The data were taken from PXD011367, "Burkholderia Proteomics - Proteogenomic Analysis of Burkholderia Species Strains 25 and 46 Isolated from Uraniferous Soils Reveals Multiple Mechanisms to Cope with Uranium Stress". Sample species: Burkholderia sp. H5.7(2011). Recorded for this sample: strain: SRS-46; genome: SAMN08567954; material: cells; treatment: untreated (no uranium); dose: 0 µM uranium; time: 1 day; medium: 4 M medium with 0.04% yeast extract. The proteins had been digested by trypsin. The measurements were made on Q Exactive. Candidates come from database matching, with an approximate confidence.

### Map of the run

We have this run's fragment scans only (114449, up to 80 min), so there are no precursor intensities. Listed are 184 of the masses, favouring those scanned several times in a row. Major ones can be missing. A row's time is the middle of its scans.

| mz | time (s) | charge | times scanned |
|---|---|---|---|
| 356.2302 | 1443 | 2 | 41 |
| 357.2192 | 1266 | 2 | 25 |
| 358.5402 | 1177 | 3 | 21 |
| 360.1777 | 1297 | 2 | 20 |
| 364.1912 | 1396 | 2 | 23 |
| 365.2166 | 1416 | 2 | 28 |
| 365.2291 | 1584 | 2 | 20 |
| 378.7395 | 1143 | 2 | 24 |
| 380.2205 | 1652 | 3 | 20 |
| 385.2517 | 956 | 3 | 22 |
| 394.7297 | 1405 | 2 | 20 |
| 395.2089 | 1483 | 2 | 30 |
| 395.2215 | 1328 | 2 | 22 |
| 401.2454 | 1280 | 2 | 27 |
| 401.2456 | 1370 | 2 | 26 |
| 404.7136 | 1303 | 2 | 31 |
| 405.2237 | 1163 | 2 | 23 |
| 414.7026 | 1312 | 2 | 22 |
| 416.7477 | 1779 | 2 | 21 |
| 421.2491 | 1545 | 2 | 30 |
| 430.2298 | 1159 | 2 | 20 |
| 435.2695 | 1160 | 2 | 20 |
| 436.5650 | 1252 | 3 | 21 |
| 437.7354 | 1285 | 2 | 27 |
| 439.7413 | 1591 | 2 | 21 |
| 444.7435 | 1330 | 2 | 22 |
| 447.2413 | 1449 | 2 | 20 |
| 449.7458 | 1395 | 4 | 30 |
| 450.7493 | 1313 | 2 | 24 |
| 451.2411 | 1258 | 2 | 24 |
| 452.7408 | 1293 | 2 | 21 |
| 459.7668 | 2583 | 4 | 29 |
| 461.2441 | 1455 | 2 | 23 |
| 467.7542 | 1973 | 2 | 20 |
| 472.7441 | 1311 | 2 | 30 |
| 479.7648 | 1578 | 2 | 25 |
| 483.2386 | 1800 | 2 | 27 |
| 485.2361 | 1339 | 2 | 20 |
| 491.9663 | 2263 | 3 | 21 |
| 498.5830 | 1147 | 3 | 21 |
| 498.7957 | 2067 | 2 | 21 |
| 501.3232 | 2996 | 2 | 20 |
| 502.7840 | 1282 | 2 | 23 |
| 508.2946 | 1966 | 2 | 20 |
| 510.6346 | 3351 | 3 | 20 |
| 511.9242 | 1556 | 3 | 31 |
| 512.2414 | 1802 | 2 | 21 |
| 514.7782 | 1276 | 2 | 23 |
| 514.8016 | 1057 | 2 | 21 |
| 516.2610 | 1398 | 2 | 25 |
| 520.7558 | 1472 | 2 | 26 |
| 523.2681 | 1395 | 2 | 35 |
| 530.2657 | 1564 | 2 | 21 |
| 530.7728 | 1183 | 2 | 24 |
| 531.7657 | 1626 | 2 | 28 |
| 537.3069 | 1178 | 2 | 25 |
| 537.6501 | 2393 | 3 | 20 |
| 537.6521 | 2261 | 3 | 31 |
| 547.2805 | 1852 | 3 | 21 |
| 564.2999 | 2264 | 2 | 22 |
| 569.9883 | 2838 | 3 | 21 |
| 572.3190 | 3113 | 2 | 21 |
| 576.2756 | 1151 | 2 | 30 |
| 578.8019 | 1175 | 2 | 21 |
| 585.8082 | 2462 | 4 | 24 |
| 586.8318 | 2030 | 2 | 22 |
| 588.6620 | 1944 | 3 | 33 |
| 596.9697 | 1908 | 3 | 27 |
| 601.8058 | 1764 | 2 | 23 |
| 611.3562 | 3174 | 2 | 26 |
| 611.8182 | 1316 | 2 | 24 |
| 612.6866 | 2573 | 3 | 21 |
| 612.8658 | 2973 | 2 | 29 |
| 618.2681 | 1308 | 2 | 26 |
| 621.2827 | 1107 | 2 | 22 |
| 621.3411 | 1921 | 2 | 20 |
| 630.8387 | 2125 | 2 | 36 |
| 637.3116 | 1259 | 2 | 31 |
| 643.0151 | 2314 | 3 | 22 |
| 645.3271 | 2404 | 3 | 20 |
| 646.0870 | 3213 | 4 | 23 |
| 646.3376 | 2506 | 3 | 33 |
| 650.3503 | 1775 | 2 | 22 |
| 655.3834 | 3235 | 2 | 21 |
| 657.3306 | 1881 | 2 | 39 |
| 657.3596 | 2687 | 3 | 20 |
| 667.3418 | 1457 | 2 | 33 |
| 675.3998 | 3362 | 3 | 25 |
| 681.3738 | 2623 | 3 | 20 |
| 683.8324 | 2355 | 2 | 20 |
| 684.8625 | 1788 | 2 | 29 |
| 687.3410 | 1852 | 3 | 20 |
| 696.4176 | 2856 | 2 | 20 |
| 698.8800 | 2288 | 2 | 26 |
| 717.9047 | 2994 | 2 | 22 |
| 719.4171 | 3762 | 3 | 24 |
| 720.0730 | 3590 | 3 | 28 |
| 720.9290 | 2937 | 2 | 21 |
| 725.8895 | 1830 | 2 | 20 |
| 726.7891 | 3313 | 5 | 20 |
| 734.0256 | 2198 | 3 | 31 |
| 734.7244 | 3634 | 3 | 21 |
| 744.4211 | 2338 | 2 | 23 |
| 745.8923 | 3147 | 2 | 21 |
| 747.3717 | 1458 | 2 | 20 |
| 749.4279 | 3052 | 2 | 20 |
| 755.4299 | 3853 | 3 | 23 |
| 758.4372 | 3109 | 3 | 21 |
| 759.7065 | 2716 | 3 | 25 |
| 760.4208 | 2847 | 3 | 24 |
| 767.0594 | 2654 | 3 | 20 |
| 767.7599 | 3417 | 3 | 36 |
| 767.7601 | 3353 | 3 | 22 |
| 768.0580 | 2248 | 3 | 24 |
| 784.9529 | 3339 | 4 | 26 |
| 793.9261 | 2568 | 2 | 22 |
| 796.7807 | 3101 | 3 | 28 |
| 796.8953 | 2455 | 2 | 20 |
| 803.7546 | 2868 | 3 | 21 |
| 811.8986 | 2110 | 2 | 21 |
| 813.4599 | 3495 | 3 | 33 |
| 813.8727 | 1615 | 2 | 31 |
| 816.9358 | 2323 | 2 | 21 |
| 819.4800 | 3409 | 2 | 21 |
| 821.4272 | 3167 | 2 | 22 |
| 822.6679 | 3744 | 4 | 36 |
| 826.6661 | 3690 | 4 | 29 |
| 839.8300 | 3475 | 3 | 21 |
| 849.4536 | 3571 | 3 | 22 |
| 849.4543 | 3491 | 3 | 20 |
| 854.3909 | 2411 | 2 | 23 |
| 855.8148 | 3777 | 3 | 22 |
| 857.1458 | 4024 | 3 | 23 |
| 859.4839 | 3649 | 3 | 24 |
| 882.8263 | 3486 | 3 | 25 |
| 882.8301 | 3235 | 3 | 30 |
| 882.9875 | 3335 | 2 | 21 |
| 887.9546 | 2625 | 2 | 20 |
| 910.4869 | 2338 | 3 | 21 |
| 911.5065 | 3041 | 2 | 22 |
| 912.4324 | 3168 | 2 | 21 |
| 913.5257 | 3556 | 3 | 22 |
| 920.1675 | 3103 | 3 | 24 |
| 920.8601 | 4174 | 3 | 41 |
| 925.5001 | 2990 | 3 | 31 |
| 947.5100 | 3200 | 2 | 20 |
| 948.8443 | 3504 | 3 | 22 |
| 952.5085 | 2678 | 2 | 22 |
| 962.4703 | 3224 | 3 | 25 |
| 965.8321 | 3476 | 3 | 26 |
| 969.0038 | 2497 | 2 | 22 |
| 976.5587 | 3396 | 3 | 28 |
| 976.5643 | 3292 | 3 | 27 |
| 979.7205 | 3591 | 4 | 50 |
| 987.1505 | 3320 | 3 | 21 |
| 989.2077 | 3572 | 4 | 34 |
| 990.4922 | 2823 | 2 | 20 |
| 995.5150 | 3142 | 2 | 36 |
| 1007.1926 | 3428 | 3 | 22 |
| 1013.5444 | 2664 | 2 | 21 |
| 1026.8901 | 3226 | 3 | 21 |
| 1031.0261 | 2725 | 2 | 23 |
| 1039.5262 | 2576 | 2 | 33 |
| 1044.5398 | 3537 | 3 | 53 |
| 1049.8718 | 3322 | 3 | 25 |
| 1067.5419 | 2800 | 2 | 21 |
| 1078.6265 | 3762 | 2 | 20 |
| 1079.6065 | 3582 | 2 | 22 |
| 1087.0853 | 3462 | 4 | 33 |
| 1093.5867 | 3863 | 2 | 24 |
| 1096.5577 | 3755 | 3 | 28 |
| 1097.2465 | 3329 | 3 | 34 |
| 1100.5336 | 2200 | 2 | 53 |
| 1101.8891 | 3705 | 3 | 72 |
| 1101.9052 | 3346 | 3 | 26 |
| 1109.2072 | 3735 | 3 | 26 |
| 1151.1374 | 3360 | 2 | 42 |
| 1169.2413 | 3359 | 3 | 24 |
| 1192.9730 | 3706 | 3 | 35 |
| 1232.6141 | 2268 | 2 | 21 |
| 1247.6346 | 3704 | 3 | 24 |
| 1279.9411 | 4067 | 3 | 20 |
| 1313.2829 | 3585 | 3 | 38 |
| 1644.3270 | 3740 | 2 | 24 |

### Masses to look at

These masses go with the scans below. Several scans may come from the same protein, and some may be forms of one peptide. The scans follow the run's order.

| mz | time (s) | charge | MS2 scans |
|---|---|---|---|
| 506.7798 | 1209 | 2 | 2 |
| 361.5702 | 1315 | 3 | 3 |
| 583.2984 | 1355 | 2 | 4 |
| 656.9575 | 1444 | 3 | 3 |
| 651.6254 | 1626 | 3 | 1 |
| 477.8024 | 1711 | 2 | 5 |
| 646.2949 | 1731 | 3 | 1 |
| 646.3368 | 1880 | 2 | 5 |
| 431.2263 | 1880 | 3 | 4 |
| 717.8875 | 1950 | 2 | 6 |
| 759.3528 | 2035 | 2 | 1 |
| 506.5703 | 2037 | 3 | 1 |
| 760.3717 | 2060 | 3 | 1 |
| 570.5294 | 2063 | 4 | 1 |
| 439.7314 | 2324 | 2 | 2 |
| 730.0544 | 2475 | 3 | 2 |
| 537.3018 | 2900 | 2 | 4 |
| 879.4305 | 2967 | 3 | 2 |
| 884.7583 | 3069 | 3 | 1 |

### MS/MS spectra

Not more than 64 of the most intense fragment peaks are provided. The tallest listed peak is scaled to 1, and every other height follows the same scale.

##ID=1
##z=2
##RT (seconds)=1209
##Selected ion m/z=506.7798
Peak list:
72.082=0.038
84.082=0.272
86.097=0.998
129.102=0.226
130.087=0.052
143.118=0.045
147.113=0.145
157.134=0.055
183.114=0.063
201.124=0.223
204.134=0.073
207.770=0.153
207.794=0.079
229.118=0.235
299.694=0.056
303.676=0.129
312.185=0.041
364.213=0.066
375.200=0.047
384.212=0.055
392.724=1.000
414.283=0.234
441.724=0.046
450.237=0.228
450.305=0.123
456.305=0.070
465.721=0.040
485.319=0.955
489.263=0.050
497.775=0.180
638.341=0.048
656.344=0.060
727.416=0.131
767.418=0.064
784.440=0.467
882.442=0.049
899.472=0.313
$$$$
Assigned peaks: 147.113 y1 | 204.134 y2 | 375.200 y4 | 727.416 y7 | 364.213 y7²⁺ | 784.440 y8 | 392.724 y8²⁺ | 899.472 y9 | 450.237 y9²⁺ | 229.118 b2 | 129.102 y1-H2O | 130.087 y1-NH3 | 767.418 y8-NH3 | 384.212 y8-NH3²⁺ | 882.442 y9-NH3 | 441.724 y9-NH3²⁺ | 201.124 a2 | 497.775 precursor-H2O²⁺ | 72.082 imm(V) | 84.082 imm(K-NH3) | 86.097 imm(L/I)
Candidate peptides: {"LDGPVRGNGK": 0.99}
Protein: Pyruvate dehydrogenase E1 component (aceE, A0AB74DAP9, Burkholderia ubonensis)

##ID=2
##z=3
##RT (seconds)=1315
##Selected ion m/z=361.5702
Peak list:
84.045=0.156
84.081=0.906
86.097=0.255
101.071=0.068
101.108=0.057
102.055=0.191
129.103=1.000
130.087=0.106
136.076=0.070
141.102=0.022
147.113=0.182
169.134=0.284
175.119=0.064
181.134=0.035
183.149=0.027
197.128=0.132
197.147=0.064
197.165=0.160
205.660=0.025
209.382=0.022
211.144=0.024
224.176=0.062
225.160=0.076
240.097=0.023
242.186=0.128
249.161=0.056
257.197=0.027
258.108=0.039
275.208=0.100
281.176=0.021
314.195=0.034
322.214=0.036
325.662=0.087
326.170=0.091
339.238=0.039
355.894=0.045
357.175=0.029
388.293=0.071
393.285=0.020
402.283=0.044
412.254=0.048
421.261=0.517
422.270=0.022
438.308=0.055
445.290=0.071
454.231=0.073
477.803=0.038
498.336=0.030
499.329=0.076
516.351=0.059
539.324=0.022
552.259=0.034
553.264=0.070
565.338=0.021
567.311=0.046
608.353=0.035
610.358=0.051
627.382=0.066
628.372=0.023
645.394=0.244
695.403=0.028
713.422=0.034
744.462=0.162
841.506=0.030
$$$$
Assigned peaks: 147.113 y1 | 275.208 y2 | 388.293 y3 | 516.351 y4 | 645.394 y5 | 744.462 y6 | 421.261 y7²⁺ | 281.176 y7³⁺ | 477.803 y8²⁺ | 242.186 b2 | 339.238 b3 | 438.308 b4 | 695.403 b6 | 129.103 y1-H2O | 130.087 y1-NH3 | 257.197 y2-H2O | 499.329 y4-NH3 | 627.382 y5-H2O | 628.372 y5-NH3 | 314.195 y5-H2O²⁺ | 412.254 y7-H2O²⁺ | 224.176 b2-H2O | 225.160 b2-NH3 | 322.214 b3-NH3 | 211.144 b4-NH3²⁺ | 101.108 a1 | 355.894 precursor-NH3³⁺ | 326.170 int. PVE | 357.175 int. VEQ | 454.231 int. PVEQ | 567.311 int. PVEQL | 84.045 imm(E-H2O) | 84.081 imm(K-NH3) | 86.097 imm(L/I) | 101.071 imm(Q) | 102.055 imm(E)
Candidate peptides: {"KLPVEQLKK": 0.99}
Protein: Pyruvate dehydrogenase E1 component (aceE, A0AB74DAP9, Burkholderia ubonensis)

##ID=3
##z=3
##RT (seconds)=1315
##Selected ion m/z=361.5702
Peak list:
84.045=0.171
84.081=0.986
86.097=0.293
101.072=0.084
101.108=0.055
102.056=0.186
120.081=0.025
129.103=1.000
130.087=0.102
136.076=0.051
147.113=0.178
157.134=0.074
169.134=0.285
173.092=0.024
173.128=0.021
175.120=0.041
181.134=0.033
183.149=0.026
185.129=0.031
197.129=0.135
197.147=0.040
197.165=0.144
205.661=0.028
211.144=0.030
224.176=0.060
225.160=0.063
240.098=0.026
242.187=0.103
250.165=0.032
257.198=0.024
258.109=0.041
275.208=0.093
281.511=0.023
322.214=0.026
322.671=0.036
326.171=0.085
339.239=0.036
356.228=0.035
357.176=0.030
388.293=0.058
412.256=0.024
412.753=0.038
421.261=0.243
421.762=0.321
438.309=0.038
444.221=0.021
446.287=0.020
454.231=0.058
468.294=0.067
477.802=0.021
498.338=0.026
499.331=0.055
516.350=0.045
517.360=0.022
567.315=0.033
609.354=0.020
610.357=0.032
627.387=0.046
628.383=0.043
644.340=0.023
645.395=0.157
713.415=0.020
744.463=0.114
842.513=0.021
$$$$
Same precursor as scan 2 and at about the same time. Shared peaks include scan 2's y1, y2, y3, y4, y5, y6, y7²⁺ and y8²⁺.
Assigned peaks: 147.113 y1 | 275.208 y2 | 388.293 y3 | 516.350 y4 | 645.395 y5 | 744.463 y6 | 421.261 y7²⁺ | 477.802 y8²⁺ | 242.187 b2 | 339.239 b3 | 438.309 b4 | 129.103 y1-H2O | 130.087 y1-NH3 | 257.198 y2-H2O | 498.338 y4-H2O | 250.165 y4-NH3²⁺ | 627.387 y5-H2O | 412.256 y7-H2O²⁺ | 224.176 b2-H2O | 225.160 b2-NH3 | 322.214 b3-NH3 | 211.144 b4-NH3²⁺ | 101.108 a1 | 326.171 int. PVE | 357.176 int. VEQ | 454.231 int. PVEQ | 567.315 int. PVEQL | 84.045 imm(E-H2O) | 84.081 imm(K-NH3) | 86.097 imm(L/I) | 101.072 imm(Q) | 102.056 imm(E)
Candidate peptides: {"KLPVEQLKK": 0.99}
Protein: Pyruvate dehydrogenase E1 component (aceE, A0AB74DAP9, Burkholderia ubonensis)

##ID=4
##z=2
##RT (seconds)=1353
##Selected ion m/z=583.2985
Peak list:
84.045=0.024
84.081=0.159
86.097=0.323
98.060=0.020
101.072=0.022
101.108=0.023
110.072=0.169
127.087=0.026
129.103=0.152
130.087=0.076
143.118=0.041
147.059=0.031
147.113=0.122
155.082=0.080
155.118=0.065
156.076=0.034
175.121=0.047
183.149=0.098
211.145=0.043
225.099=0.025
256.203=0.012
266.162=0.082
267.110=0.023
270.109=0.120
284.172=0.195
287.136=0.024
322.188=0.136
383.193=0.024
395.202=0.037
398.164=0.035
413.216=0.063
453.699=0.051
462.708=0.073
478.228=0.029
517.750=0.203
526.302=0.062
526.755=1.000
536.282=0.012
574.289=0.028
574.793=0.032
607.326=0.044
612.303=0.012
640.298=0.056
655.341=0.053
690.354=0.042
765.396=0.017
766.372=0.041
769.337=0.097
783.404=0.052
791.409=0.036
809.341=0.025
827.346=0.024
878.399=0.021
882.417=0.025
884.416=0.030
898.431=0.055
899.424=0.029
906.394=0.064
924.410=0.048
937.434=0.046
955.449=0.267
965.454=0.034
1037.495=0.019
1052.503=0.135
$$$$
Assigned peaks: 147.113 y1 | 284.172 y2 | 413.216 y3 | 526.302 y4 | 655.341 y5 | 783.404 y6 | 898.431 y7 | 955.449 y8 | 478.228 y8²⁺ | 1052.503 y9 | 526.755 y9²⁺ | 211.145 b2 | 383.193 b4 | 640.298 b6 | 882.417 b8 | 129.103 y1-H2O | 130.087 y1-NH3 | 266.162 y2-H2O | 395.202 y3-H2O | 765.396 y6-H2O | 766.372 y6-NH3 | 937.434 y8-H2O | 517.750 y9-H2O²⁺ | 183.149 a2 | 612.303 a6 | 574.289 precursor-H2O²⁺ | 574.793 precursor-NH3²⁺ | 127.087 int. PG-CO | 155.082 int. PG | 267.110 int. EH | 270.109 int. PGD | 84.045 imm(E-H2O) | 84.081 imm(K-NH3) | 86.097 imm(L/I) | 101.072 imm(Q) | 101.108 imm(K) | 110.072 imm(H)
Candidate peptides: {"IPGDQEIEHK": 0.99}
Protein: Pyruvate dehydrogenase E1 component (aceE, A0AB74DAP9, Burkholderia ubonensis)

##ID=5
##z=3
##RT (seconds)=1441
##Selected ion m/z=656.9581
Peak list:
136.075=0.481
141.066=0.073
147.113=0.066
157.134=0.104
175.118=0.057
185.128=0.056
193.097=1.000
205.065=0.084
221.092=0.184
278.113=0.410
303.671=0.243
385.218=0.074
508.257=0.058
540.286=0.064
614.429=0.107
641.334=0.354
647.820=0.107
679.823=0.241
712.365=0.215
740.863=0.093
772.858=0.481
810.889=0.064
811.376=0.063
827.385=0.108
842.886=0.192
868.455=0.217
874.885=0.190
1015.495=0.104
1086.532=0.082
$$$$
Assigned peaks: 147.113 y1 | 540.286 y4 | 641.334 y5 | 868.455 y7 | 1015.495 y8 | 508.257 y8²⁺ | 1086.532 y9 | 679.823 y12²⁺ | 772.858 y14²⁺ | 874.885 y16²⁺ | 221.092 b2 | 278.113 b3 | 385.218 y3-H2O | 842.886 y16-CH4SO²⁺ | 193.097 a2 | 205.065 int. GM(+15.99) | 136.075 imm(Y)
Candidate peptides: {"GYGM(+15.99)GESGQAM(+15.99)NITHQQK": 0.99}
Protein: Pyruvate dehydrogenase E1 component (aceE, A0AB74DAP9, Burkholderia ubonensis)

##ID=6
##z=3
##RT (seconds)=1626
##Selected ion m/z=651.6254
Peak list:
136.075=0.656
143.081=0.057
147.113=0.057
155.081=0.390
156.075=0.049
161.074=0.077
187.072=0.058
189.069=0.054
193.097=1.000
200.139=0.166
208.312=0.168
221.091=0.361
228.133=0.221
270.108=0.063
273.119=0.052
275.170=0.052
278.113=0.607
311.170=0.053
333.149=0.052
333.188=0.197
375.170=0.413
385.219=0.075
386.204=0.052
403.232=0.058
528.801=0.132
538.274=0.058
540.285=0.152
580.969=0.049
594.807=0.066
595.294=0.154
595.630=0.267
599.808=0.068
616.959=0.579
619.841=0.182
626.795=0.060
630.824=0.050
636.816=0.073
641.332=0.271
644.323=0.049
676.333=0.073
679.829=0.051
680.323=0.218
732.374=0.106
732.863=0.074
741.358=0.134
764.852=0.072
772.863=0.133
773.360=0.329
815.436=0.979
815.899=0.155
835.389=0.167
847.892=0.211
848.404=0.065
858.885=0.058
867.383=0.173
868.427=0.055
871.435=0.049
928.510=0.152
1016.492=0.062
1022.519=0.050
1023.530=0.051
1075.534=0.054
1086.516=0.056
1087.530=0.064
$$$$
Compared with scan 5, this peptide measures about 16.00 Da lighter. Recurring here: scan 5's b2, b3, y1, y4, y5, y9, y12²⁺ and y14²⁺.
Assigned peaks: 147.113 y1 | 275.170 y2 | 403.232 y3 | 540.285 y4 | 641.332 y5 | 1086.516 y9 | 679.829 y12²⁺ | 772.863 y14²⁺ | 221.091 b2 | 278.113 b3 | 385.219 y3-H2O | 386.204 y3-NH3 | 193.097 a2 | 273.119 int. SGQ | 375.170 int. M(+15.99)NI | 136.075 imm(Y)
Candidate peptides: {"GYGMGESGQAM(+15.99)NITHQQK": 0.99}
Protein: Pyruvate dehydrogenase E1 component (aceE, A0AB74DAP9, Burkholderia ubonensis)

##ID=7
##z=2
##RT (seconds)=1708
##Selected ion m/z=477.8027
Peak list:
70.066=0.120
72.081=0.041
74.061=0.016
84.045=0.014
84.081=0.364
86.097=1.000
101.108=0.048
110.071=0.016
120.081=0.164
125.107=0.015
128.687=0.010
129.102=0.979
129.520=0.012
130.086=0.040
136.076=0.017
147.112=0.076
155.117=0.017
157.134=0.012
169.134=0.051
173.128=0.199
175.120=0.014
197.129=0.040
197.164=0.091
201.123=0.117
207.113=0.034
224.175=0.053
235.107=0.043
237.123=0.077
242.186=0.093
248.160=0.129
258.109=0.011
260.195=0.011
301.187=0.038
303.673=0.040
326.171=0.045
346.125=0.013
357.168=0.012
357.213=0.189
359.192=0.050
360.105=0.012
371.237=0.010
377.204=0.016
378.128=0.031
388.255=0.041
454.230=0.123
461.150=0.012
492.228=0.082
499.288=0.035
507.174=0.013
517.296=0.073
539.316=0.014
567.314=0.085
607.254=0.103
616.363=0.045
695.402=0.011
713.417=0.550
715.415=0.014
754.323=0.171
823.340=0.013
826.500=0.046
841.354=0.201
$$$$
Compared with scan 2, the neutral mass is about 128.10 Da lighter. The peaks in common include scan 2's b2, b6 and y1. Shifted by that mass, divided by the ion's charge: that scan's y3 to 260.195 (y2 here), y4 to 388.255 (y3 here), y5 to 517.296 (y4 here), y6 to 616.363 (y5 here), y7²⁺ to 357.213 (y6²⁺ here).
Assigned peaks: 147.112 y1 | 260.195 y2 | 388.255 y3 | 517.296 y4 | 616.363 y5 | 713.417 y6 | 357.213 y6²⁺ | 826.500 y7 | 242.186 b2 | 695.402 b6 | 129.102 y1-H2O | 130.086 y1-NH3 | 499.288 y4-H2O | 224.175 b2-H2O | 101.108 a1 | 169.134 int. PV-CO | 197.129 int. PV | 258.109 int. EQ | 326.171 int. PVE | 454.230 int. PVEQ | 567.314 int. PVEQL | 70.066 imm(P) | 72.081 imm(V) | 84.045 imm(E-H2O) | 84.081 imm(K-NH3) | 86.097 imm(L/I)
Candidate peptides: {"KLPVEQLK": 0.99}
Protein: Pyruvate dehydrogenase E1 component (aceE, A0AB74DAP9, Burkholderia ubonensis)
Further peaks fit a co-eluting peptide: LSFDDETK, charge 2, m/z 477.72; its peaks: 201.123 b2 | 248.160 y2 | 377.204 y3 | 492.228 y4 | 607.254 y5 | 754.323 y6 | 841.354 y7

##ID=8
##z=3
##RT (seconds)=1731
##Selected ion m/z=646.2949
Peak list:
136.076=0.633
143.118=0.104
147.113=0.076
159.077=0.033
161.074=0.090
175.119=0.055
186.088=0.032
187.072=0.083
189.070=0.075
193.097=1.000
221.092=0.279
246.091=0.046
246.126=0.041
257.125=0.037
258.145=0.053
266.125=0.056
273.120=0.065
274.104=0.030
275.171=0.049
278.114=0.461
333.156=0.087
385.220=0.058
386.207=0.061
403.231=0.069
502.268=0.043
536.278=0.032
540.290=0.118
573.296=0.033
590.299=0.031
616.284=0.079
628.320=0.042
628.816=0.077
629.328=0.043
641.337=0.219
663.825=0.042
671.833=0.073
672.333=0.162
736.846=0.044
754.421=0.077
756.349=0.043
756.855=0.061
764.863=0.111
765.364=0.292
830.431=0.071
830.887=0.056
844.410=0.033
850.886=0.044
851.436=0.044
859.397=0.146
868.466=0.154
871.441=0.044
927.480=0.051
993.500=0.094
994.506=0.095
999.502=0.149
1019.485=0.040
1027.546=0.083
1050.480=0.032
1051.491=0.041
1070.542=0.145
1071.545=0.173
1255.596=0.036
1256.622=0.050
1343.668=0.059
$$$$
Relative to scan 6, the neutral mass is about 15.99 Da lighter. Recurring here: that scan's b2, b3, y1, y2, y3, y4 and y5. Moved by the same mass, divided by the ion's charge: scan 6's y9 to 1070.542, y12²⁺ to 671.833, y14²⁺ to 764.863.
Assigned peaks: 147.113 y1 | 275.171 y2 | 403.231 y3 | 540.290 y4 | 641.337 y5 | 754.421 y6 | 868.466 y7 | 999.502 y8 | 1070.542 y9 | 628.320 y11²⁺ | 671.833 y12²⁺ | 764.863 y14²⁺ | 221.092 b2 | 278.114 b3 | 258.145 y2-NH3 | 385.220 y3-H2O | 386.207 y3-NH3 | 851.436 y7-NH3 | 756.349 y14-NH3²⁺ | 193.097 a2 | 159.077 int. GE-CO | 161.074 int. GM-CO | 186.088 int. GQ | 187.072 int. GE | 189.070 int. GM | 246.091 int. MN | 257.125 int. QQ | 266.125 int. HQ | 273.120 int. SGQ | 274.104 int. GES | 136.076 imm(Y) | 756.855 y14-NH3²⁺ isotope | 1071.545 y9 isotope
Candidate peptides: {"GYGMGESGQAMNITHQQK": 0.99}
Protein: Pyruvate dehydrogenase E1 component (aceE, A0AB74DAP9, Burkholderia ubonensis)

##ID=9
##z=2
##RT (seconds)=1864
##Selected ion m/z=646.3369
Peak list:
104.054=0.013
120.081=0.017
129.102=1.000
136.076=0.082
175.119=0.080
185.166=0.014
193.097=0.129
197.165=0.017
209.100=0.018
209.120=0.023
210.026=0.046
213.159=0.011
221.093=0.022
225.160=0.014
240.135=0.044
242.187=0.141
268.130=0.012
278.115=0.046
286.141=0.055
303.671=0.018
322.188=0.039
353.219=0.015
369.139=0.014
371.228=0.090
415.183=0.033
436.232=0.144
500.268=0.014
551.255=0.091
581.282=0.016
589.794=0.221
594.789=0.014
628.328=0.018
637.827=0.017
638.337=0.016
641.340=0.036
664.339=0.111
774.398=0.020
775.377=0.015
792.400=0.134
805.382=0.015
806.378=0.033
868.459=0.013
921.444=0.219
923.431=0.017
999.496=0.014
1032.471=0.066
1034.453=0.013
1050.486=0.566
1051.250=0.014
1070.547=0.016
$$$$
Assigned peaks: 175.119 y1 | 322.188 y2 | 436.232 y3 | 551.255 y4 | 664.339 y5 | 792.400 y6 | 921.444 y7 | 1050.486 y8 | 589.794 y9²⁺ | 242.187 b2 | 371.228 b3 | 500.268 b4 | 628.328 b5 | 774.398 y6-H2O | 775.377 y6-NH3 | 1032.471 y8-H2O | 581.282 y9-NH3²⁺ | 225.160 b2-NH3 | 353.219 b3-H2O | 637.827 precursor-NH3²⁺ | 120.081 imm(F)
Candidate peptides: {"LKEEQLDNFR": 0.99}
Protein: Pyruvate dehydrogenase E1 component (aceE, A0AB74DAP9, Burkholderia ubonensis)

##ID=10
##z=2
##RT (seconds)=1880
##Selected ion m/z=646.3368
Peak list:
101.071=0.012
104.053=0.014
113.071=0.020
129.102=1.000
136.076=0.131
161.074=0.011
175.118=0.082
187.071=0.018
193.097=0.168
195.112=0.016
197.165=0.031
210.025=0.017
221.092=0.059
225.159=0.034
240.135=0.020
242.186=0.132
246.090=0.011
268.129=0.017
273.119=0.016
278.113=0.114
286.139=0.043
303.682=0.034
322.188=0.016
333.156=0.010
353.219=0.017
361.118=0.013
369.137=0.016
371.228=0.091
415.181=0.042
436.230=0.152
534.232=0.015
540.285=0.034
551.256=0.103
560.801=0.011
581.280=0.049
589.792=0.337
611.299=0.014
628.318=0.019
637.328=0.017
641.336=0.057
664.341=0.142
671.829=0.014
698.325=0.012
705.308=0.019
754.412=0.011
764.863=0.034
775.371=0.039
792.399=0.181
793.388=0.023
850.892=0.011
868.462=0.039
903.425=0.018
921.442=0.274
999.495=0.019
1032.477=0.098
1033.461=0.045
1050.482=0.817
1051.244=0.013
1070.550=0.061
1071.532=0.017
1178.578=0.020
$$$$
Same precursor as scan 9 and at about the same time. Recurring here: scan 9's y2, y3, y4, y5, y6, y7, y8 and y9²⁺.
Assigned peaks: 175.118 y1 | 322.188 y2 | 436.230 y3 | 551.256 y4 | 664.341 y5 | 792.399 y6 | 921.442 y7 | 1050.482 y8 | 1178.578 y9 | 589.792 y9²⁺ | 242.186 b2 | 371.228 b3 | 534.232 y4-NH3 | 775.371 y6-NH3 | 903.425 y7-H2O | 1032.477 y8-H2O | 1033.461 y8-NH3 | 581.280 y9-NH3²⁺ | 225.159 b2-NH3 | 353.219 b3-H2O | 611.299 b5-NH3 | 637.328 precursor-H2O²⁺ | 101.071 imm(Q)
Candidate peptides: {"LKEEQLDNFR": 0.99}
Protein: Pyruvate dehydrogenase E1 component (aceE, A0AB74DAP9, Burkholderia ubonensis)

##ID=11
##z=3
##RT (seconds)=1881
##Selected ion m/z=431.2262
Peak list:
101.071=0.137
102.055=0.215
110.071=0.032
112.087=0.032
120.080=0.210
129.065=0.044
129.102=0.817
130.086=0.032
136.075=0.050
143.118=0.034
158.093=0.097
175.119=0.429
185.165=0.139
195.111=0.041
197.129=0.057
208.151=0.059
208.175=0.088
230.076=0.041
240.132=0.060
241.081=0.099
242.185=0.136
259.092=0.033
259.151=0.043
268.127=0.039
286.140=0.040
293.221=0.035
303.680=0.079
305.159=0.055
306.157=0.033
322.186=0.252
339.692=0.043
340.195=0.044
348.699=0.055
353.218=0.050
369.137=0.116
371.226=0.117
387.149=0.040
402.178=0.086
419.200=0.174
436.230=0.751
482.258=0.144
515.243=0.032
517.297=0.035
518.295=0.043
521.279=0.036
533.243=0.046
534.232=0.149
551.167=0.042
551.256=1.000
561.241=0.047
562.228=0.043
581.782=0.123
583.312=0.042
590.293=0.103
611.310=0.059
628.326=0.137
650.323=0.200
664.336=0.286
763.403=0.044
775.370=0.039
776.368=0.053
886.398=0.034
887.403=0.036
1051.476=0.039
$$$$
The same neutral mass as scan 10, at another charge and at about the same time. Shared peaks include that scan's b2, b3, y1, y2, y3, y4 and y5.
Assigned peaks: 175.119 y1 | 322.186 y2 | 436.230 y3 | 551.256 y4 | 664.336 y5 | 242.185 b2 | 371.226 b3 | 628.326 b5 | 158.093 y1-NH3 | 305.159 y2-NH3 | 419.200 y3-NH3 | 533.243 y4-H2O | 534.232 y4-NH3 | 775.370 y6-NH3 | 353.218 b3-H2O | 482.258 b4-H2O | 611.310 b5-NH3 | 306.157 b5-NH3²⁺ | 230.076 int. DN | 241.081 int. EE-H2O | 259.092 int. EE | 369.137 int. EEQ-H2O | 387.149 int. EEQ | 515.243 int. KEEQ | 101.071 imm(Q) | 102.055 imm(E) | 112.087 imm(R-NH3) | 120.080 imm(F)
Candidate peptides: {"LKEEQLDNFR": 0.98}
Protein: Pyruvate dehydrogenase E1 component (aceE, A0AB74DAP9, Burkholderia ubonensis)

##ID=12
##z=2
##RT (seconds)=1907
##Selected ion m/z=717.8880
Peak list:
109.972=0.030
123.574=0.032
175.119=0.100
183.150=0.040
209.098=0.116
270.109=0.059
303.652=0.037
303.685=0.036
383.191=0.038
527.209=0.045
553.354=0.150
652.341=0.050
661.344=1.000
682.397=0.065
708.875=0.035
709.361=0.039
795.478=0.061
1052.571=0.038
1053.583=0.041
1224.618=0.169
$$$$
Compared with scan 4, the neutral mass is about 269.18 Da heavier. The peaks in common include that scan's b4. Shifted by that mass: that scan's y2 to 553.354 (y4 here), y3 to 682.397 (y5 here), y4 to 795.478 (y6 here), y6 to 1052.571 (y8 here), y8 to 1224.618 (y10 here).
Assigned peaks: 175.119 y1 | 553.354 y4 | 682.397 y5 | 795.478 y6 | 1052.571 y8 | 1224.618 y10 | 661.344 y11²⁺ | 383.191 b4 | 652.341 y11-H2O²⁺ | 183.150 a2 | 708.875 precursor-H2O²⁺ | 270.109 int. PGD | 527.209 int. PGDQE | 1053.583 y8 isotope
Candidate peptides: {"IPGDQEIEHKIR": 0.99}
Protein: Pyruvate dehydrogenase E1 component (aceE, A0AB74DAP9, Burkholderia ubonensis)

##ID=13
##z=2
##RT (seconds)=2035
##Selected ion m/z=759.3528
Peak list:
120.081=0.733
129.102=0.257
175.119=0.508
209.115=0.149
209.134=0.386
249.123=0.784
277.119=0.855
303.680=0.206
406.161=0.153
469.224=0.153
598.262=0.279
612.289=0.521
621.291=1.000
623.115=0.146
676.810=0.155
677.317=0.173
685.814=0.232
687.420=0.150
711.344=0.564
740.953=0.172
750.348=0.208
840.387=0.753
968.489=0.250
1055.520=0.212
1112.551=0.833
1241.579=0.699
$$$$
Assigned peaks: 175.119 y1 | 469.224 y3 | 598.262 y4 | 711.344 y5 | 840.387 y6 | 968.489 y7 | 1055.520 y8 | 1112.551 y9 | 1241.579 y10 | 621.291 y10²⁺ | 685.814 y11²⁺ | 277.119 b2 | 406.161 b3 | 612.289 y10-H2O²⁺ | 676.810 y11-H2O²⁺ | 249.123 a2 | 750.348 precursor-H2O²⁺ | 120.081 imm(F) | 677.317 y11-H2O²⁺ isotope
Candidate peptides: {"FEEGSKELEYMR": 0.99}
Protein: Pyruvate dehydrogenase E1 component (aceE, A0AB74DAP9, Burkholderia ubonensis)

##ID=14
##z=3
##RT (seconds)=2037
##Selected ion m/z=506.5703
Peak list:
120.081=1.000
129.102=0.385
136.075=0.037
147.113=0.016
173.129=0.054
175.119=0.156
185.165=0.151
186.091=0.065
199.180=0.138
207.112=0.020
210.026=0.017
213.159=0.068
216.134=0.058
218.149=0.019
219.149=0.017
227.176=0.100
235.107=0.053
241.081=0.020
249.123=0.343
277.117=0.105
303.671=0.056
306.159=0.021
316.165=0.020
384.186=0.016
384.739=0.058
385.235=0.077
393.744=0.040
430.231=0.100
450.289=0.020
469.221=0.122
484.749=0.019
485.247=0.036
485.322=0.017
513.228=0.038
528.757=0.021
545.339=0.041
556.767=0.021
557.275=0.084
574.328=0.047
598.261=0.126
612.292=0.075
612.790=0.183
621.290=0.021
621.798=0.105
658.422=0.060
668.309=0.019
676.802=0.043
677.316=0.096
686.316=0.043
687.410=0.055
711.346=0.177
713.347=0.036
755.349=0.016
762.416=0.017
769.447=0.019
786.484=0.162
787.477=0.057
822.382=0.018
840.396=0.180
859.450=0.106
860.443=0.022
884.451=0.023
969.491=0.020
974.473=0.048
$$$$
Same neutral mass as scan 13, at another charge and at about the same time. Shared peaks include scan 13's b2, y1, y3, y4, y5, y6 and y10²⁺.
Assigned peaks: 175.119 y1 | 306.159 y2 | 469.221 y3 | 598.261 y4 | 711.346 y5 | 840.396 y6 | 484.749 y7²⁺ | 556.767 y9²⁺ | 621.290 y10²⁺ | 277.117 b2 | 822.382 y6-H2O | 612.292 y10-H2O²⁺ | 612.790 y10-NH3²⁺ | 676.802 y11-H2O²⁺ | 677.316 y11-NH3²⁺ | 249.123 a2 | 216.134 int. SK | 120.081 imm(F) | 136.075 imm(Y)
Candidate peptides: {"FEEGSKELEYMR": 0.99}
Protein: Pyruvate dehydrogenase E1 component (aceE, A0AB74DAP9, Burkholderia ubonensis)

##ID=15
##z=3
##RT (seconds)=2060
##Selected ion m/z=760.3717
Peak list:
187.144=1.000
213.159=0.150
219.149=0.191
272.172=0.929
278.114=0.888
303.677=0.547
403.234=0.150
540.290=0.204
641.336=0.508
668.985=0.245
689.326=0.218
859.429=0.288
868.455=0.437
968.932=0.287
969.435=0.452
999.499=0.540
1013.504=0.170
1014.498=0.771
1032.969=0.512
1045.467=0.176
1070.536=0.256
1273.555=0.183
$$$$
Relative to scan 8, the neutral mass is about 342.23 Da heavier. The peaks in common include that scan's y3, y4, y5, y7, y8 and y9.
Assigned peaks: 403.234 y3 | 540.290 y4 | 641.336 y5 | 868.455 y7 | 999.499 y8 | 1070.536 y9 | 968.932 y18²⁺ | 1032.969 y19²⁺ | 187.144 a2 | 278.114 int. GYG | 969.435 y18²⁺ isotope
Candidate peptides: {"TIKGYGMGESGQAMNITHQQK": 0.90}
Protein: Pyruvate dehydrogenase E1 component (aceE, A0AB74DAP9, Burkholderia ubonensis)

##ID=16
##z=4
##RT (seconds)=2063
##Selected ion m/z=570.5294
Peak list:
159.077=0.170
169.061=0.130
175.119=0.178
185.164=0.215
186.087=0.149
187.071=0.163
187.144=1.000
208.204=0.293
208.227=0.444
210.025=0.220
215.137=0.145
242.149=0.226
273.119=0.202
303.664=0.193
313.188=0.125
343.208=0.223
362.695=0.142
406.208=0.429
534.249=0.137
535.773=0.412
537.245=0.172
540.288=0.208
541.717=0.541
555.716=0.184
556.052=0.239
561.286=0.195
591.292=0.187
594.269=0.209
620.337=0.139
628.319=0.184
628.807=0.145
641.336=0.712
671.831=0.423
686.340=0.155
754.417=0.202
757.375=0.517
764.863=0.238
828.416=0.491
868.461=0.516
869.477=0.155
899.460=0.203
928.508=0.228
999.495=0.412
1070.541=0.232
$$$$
The same neutral mass as scan 15, at another charge and at about the same time. Recurring here: scan 15's y4, y5, y7, y8 and y9.
Assigned peaks: 540.288 y4 | 641.336 y5 | 754.417 y6 | 868.461 y7 | 999.495 y8 | 1070.541 y9 | 535.773 y9²⁺ | 628.319 y11²⁺ | 671.831 y12²⁺ | 764.863 y14²⁺ | 215.137 b2 | 620.337 b6 | 591.292 y10-NH3²⁺ | 187.144 a2 | 159.077 int. GE-CO | 169.061 int. GE-H2O | 186.087 int. GQ | 187.071 int. GE | 273.119 int. SGQ | 406.208 int. KGYG
Candidate peptides: {"TIKGYGMGESGQAMNITHQQK": 0.99}
Protein: Pyruvate dehydrogenase E1 component (aceE, A0AB74DAP9, Burkholderia ubonensis)

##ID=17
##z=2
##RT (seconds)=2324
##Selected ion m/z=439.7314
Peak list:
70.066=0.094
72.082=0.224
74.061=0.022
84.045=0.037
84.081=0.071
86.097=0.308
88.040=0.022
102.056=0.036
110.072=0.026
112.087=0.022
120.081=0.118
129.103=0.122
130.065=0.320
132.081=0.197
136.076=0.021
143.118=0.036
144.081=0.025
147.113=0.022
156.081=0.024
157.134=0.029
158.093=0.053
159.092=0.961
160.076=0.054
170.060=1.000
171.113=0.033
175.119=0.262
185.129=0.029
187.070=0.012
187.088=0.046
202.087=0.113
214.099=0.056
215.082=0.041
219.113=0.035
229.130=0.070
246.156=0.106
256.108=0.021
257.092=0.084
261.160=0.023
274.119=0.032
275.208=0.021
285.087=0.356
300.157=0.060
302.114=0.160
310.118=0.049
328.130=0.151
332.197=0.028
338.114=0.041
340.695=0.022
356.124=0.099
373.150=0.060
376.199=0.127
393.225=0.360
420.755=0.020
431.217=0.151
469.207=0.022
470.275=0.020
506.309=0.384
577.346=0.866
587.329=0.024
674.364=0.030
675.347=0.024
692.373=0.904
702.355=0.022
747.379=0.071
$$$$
Assigned peaks: 175.119 y1 | 246.156 y2 | 393.225 y3 | 506.309 y4 | 577.346 y5 | 692.373 y6 | 302.114 b2 | 373.150 b3 | 158.093 y1-NH3 | 229.130 y2-NH3 | 376.199 y3-NH3 | 674.364 y6-H2O | 675.347 y6-NH3 | 274.119 a2 | 431.217 precursor-NH3²⁺ | 157.134 int. AL-CO | 185.129 int. AL | 187.070 int. DA | 219.113 int. FA | 261.160 int. LF | 300.157 int. DAL | 332.197 int. ALF | 86.097 imm(L/I) | 88.040 imm(D) | 112.087 imm(R-NH3) | 120.081 imm(F) | 159.092 imm(W)
Candidate peptides: {"WDALFAR": 0.99}
Protein: Pyruvate dehydrogenase E1 component (aceE, A0AB74DAP9, Burkholderia ubonensis)

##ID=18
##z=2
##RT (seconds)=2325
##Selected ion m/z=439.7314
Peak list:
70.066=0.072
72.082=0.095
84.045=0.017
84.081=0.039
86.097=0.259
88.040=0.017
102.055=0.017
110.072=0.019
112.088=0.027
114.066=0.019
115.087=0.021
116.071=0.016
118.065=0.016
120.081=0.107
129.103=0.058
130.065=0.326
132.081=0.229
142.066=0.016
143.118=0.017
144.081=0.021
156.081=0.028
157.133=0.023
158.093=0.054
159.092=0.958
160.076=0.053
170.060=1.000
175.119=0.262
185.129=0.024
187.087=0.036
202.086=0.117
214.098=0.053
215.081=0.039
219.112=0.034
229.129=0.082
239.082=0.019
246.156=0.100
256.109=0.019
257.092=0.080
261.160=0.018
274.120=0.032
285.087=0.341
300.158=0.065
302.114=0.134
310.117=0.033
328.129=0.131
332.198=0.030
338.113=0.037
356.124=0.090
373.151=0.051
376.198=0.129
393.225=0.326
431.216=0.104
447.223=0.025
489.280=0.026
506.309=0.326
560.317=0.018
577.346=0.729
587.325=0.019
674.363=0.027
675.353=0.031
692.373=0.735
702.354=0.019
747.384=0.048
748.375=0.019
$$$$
The same precursor as scan 17 and at about the same time. Recurring here: that scan's b2, b3, y1, y2, y3, y4, y5 and y6.
Assigned peaks: 175.119 y1 | 246.156 y2 | 393.225 y3 | 506.309 y4 | 577.346 y5 | 692.373 y6 | 302.114 b2 | 373.151 b3 | 158.093 y1-NH3 | 229.129 y2-NH3 | 376.198 y3-NH3 | 489.280 y4-NH3 | 560.317 y5-NH3 | 674.363 y6-H2O | 675.353 y6-NH3 | 274.120 a2 | 431.216 precursor-NH3²⁺ | 157.133 int. AL-CO | 185.129 int. AL | 219.112 int. FA | 261.160 int. LF | 300.158 int. DAL | 332.198 int. ALF | 447.223 int. DALF | 86.097 imm(L/I) | 88.040 imm(D) | 112.088 imm(R-NH3) | 120.081 imm(F) | 159.092 imm(W)
Candidate peptides: {"WDALFAR": 0.99}
Protein: Pyruvate dehydrogenase E1 component (aceE, A0AB74DAP9, Burkholderia ubonensis)

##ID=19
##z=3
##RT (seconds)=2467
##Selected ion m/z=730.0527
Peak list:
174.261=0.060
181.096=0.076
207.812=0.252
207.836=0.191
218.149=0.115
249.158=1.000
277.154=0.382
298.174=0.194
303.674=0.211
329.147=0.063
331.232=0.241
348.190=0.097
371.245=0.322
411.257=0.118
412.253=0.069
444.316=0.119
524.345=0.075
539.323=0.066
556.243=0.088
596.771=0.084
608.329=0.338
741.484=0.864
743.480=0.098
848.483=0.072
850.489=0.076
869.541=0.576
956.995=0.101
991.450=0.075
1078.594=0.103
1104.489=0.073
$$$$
Assigned peaks: 218.149 y2 | 331.232 y3 | 444.316 y4 | 741.484 y7 | 371.245 y7²⁺ | 869.541 y9 | 277.154 b2 | 348.190 b3 | 249.158 a2 | 298.174 int. PTV | 411.257 int. PTVI | 524.345 int. PTVIL
Candidate peptides: {"IYAAFHEASNSQGAPTVILAK": 0.90}
Protein: Pyruvate dehydrogenase E1 component (aceE, A0AB74DAP9, Burkholderia ubonensis)

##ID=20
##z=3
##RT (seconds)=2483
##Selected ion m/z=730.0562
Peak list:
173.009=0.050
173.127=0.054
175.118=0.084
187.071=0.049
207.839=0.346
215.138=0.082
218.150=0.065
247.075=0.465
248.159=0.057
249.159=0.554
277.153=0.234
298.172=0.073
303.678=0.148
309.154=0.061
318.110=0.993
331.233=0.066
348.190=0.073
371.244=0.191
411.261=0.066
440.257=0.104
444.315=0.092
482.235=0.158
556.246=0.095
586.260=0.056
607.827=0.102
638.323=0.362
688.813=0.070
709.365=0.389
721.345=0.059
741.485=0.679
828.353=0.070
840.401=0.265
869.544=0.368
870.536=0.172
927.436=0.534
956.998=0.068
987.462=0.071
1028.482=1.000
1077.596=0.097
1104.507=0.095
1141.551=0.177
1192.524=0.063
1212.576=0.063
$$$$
The same precursor as scan 19 and at about the same time. Recurring here: that scan's b2, b3, y2, y3, y4, y7, y7²⁺ and y9.
Assigned peaks: 218.150 y2 | 331.233 y3 | 444.315 y4 | 741.485 y7 | 371.244 y7²⁺ | 869.544 y9 | 277.153 b2 | 348.190 b3 | 1104.507 b10 | 688.813 b13²⁺ | 249.159 a2 | 411.261 int. PTVI
Candidate peptides: {"IYAAFHEASNSQGAPTVILAK": 0.90}
Protein: Pyruvate dehydrogenase E1 component (aceE, A0AB74DAP9, Burkholderia ubonensis)

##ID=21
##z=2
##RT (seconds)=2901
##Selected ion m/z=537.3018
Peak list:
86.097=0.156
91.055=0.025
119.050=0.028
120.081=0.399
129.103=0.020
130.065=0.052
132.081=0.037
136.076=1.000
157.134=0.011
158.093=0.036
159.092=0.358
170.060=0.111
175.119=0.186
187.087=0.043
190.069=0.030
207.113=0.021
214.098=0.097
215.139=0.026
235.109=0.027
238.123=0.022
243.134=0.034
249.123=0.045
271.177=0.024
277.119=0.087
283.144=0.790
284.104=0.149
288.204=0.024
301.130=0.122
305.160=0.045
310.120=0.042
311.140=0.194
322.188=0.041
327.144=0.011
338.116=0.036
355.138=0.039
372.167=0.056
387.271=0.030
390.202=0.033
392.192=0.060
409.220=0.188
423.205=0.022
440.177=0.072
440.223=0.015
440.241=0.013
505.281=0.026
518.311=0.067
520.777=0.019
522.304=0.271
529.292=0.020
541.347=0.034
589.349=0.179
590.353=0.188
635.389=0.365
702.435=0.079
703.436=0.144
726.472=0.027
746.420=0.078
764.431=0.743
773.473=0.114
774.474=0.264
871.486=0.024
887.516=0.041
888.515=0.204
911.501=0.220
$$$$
Assigned peaks: 175.119 y1 | 288.204 y2 | 387.271 y3 | 518.311 y4 | 589.349 y5 | 702.435 y6 | 773.473 y7 | 887.516 y8 | 301.130 b2 | 372.167 b3 | 158.093 y1-NH3 | 271.177 y2-NH3 | 284.104 b2-NH3 | 355.138 b3-NH3 | 86.097 imm(L/I) | 159.092 imm(W)
Candidate peptides: {"WNALAMVLR": 0.99}
Protein: Pyruvate dehydrogenase E1 component (aceE, A0AB74DAP9, Burkholderia ubonensis)
Further peaks fit a co-eluting peptide: YFELLSFR, charge 2, m/z 537.79; its peaks: 311.140 b2 | 322.188 y2 | 409.220 y3 | 522.304 y4 | 635.389 y5 | 764.431 y6 | 911.501 y7

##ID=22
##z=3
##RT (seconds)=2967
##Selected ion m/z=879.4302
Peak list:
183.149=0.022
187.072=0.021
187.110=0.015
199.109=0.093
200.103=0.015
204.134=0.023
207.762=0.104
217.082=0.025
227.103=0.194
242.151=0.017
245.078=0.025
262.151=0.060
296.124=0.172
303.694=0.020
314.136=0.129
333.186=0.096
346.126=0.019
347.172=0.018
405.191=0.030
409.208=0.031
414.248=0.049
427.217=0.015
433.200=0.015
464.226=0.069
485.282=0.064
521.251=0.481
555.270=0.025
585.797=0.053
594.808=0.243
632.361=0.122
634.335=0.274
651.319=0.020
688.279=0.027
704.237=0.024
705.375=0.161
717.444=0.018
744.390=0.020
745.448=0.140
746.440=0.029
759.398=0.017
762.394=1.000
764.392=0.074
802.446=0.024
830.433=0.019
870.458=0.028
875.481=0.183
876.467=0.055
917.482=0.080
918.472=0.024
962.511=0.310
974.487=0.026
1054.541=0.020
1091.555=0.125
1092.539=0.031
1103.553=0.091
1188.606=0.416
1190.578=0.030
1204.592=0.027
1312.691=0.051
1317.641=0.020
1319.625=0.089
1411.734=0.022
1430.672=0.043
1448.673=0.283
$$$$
Assigned peaks: 262.151 y2 | 333.186 y3 | 464.226 y4 | 521.251 y5 | 634.335 y6 | 705.375 y7 | 762.394 y8 | 875.481 y9 | 962.511 y10 | 1091.555 y11 | 1188.606 y12 | 594.808 y12²⁺ | 1317.641 y13 | 414.248 b3 | 485.282 b4 | 632.361 b5 | 745.448 b6 | 802.446 b7 | 917.482 b8 | 1103.553 b10 | 1204.592 b11 | 1319.625 b12 | 1448.673 b13 | 744.390 y8-H2O | 585.797 y12-H2O²⁺ | 651.319 b12-H2O²⁺ | 1430.672 b13-H2O | 717.444 a6 | 187.072 int. GE | 199.109 int. EP-CO | 217.082 int. TD | 227.103 int. EP | 242.151 int. LGA | 245.078 int. DE | 296.124 int. PES-H2O | 314.136 int. PES | 346.126 int. ETD | 405.191 int. WAF | 427.217 int. PESL
Candidate peptides: {"KVWAFLGDGETDEPESLGAIGMASR": 0.99}
Protein: Pyruvate dehydrogenase E1 component (aceE, A0AB74DAP9, Burkholderia ubonensis)

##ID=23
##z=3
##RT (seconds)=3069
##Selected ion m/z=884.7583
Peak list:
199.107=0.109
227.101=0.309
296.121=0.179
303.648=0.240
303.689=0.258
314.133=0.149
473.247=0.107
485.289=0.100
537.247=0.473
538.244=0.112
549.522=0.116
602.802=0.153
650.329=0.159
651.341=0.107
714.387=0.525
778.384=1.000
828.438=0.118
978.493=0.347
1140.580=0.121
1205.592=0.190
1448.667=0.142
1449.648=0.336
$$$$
Relative to scan 22, this peptide measures about 15.98 Da heavier. Recurring here: scan 22's b4 and b13. Shifted by that mass: scan 22's y5 to 537.247, y6 to 650.329, y8 to 778.384, y10 to 978.493.
Assigned peaks: 537.247 y5 | 650.329 y6 | 778.384 y8 | 978.493 y10 | 485.289 b4 | 602.802 b11²⁺ | 1448.667 b13 | 473.247 y5-CH4SO | 714.387 y8-CH4SO | 199.107 int. EP-CO | 227.101 int. EP | 296.121 int. PES-H2O | 314.133 int. PES
Candidate peptides: {"KVWAFLGDGETDEPESLGAIGM(+15.99)ASR": 0.90}
Protein: Pyruvate dehydrogenase E1 component (aceE, A0AB74DAP9, Burkholderia ubonensis)

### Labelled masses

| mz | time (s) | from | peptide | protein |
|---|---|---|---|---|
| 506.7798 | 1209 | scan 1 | LDGPVRGNGK | aceE |
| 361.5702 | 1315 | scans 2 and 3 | KLPVEQLKK | aceE |
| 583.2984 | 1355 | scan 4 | IPGDQEIEHK | aceE |
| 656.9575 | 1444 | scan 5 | GYGM(+15.99)GESGQAM(+15.99)NITHQQK | aceE |
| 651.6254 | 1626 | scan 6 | GYGMGESGQAM(+15.99)NITHQQK | aceE |
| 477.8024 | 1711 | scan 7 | KLPVEQLK | aceE |
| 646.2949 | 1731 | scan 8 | GYGMGESGQAMNITHQQK | aceE |
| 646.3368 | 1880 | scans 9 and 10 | LKEEQLDNFR | aceE |
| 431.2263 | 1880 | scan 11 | LKEEQLDNFR | aceE |
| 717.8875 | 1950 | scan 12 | IPGDQEIEHKIR | aceE |
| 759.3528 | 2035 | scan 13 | FEEGSKELEYMR | aceE |
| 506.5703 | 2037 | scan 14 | FEEGSKELEYMR | aceE |
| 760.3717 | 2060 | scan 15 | TIKGYGMGESGQAMNITHQQK | aceE |
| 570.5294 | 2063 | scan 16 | TIKGYGMGESGQAMNITHQQK | aceE |
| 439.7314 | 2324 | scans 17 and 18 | WDALFAR | aceE |
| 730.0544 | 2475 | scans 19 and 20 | IYAAFHEASNSQGAPTVILAK | aceE |
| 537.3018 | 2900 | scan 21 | WNALAMVLR | aceE |
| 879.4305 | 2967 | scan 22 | KVWAFLGDGETDEPESLGAIGMASR | aceE |
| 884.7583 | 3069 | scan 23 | KVWAFLGDGETDEPESLGAIGM(+15.99)ASR | aceE |

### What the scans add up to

- Scans 1, 2, 3, 4, 5, 6, 7, 8, 9, 10, 11, 12, 13, 14, 15, 16, 17, 18, 19, 20, 21, 22 and 23: 13 peptides of Pyruvate dehydrogenase E1 component (aceE, A0AB74DAP9, Burkholderia ubonensis). These scans cover residues 80-91, 96-104, 165-174, 231-255, 272-281, 306-312, 376-426 and 448-459 of its 898 residues.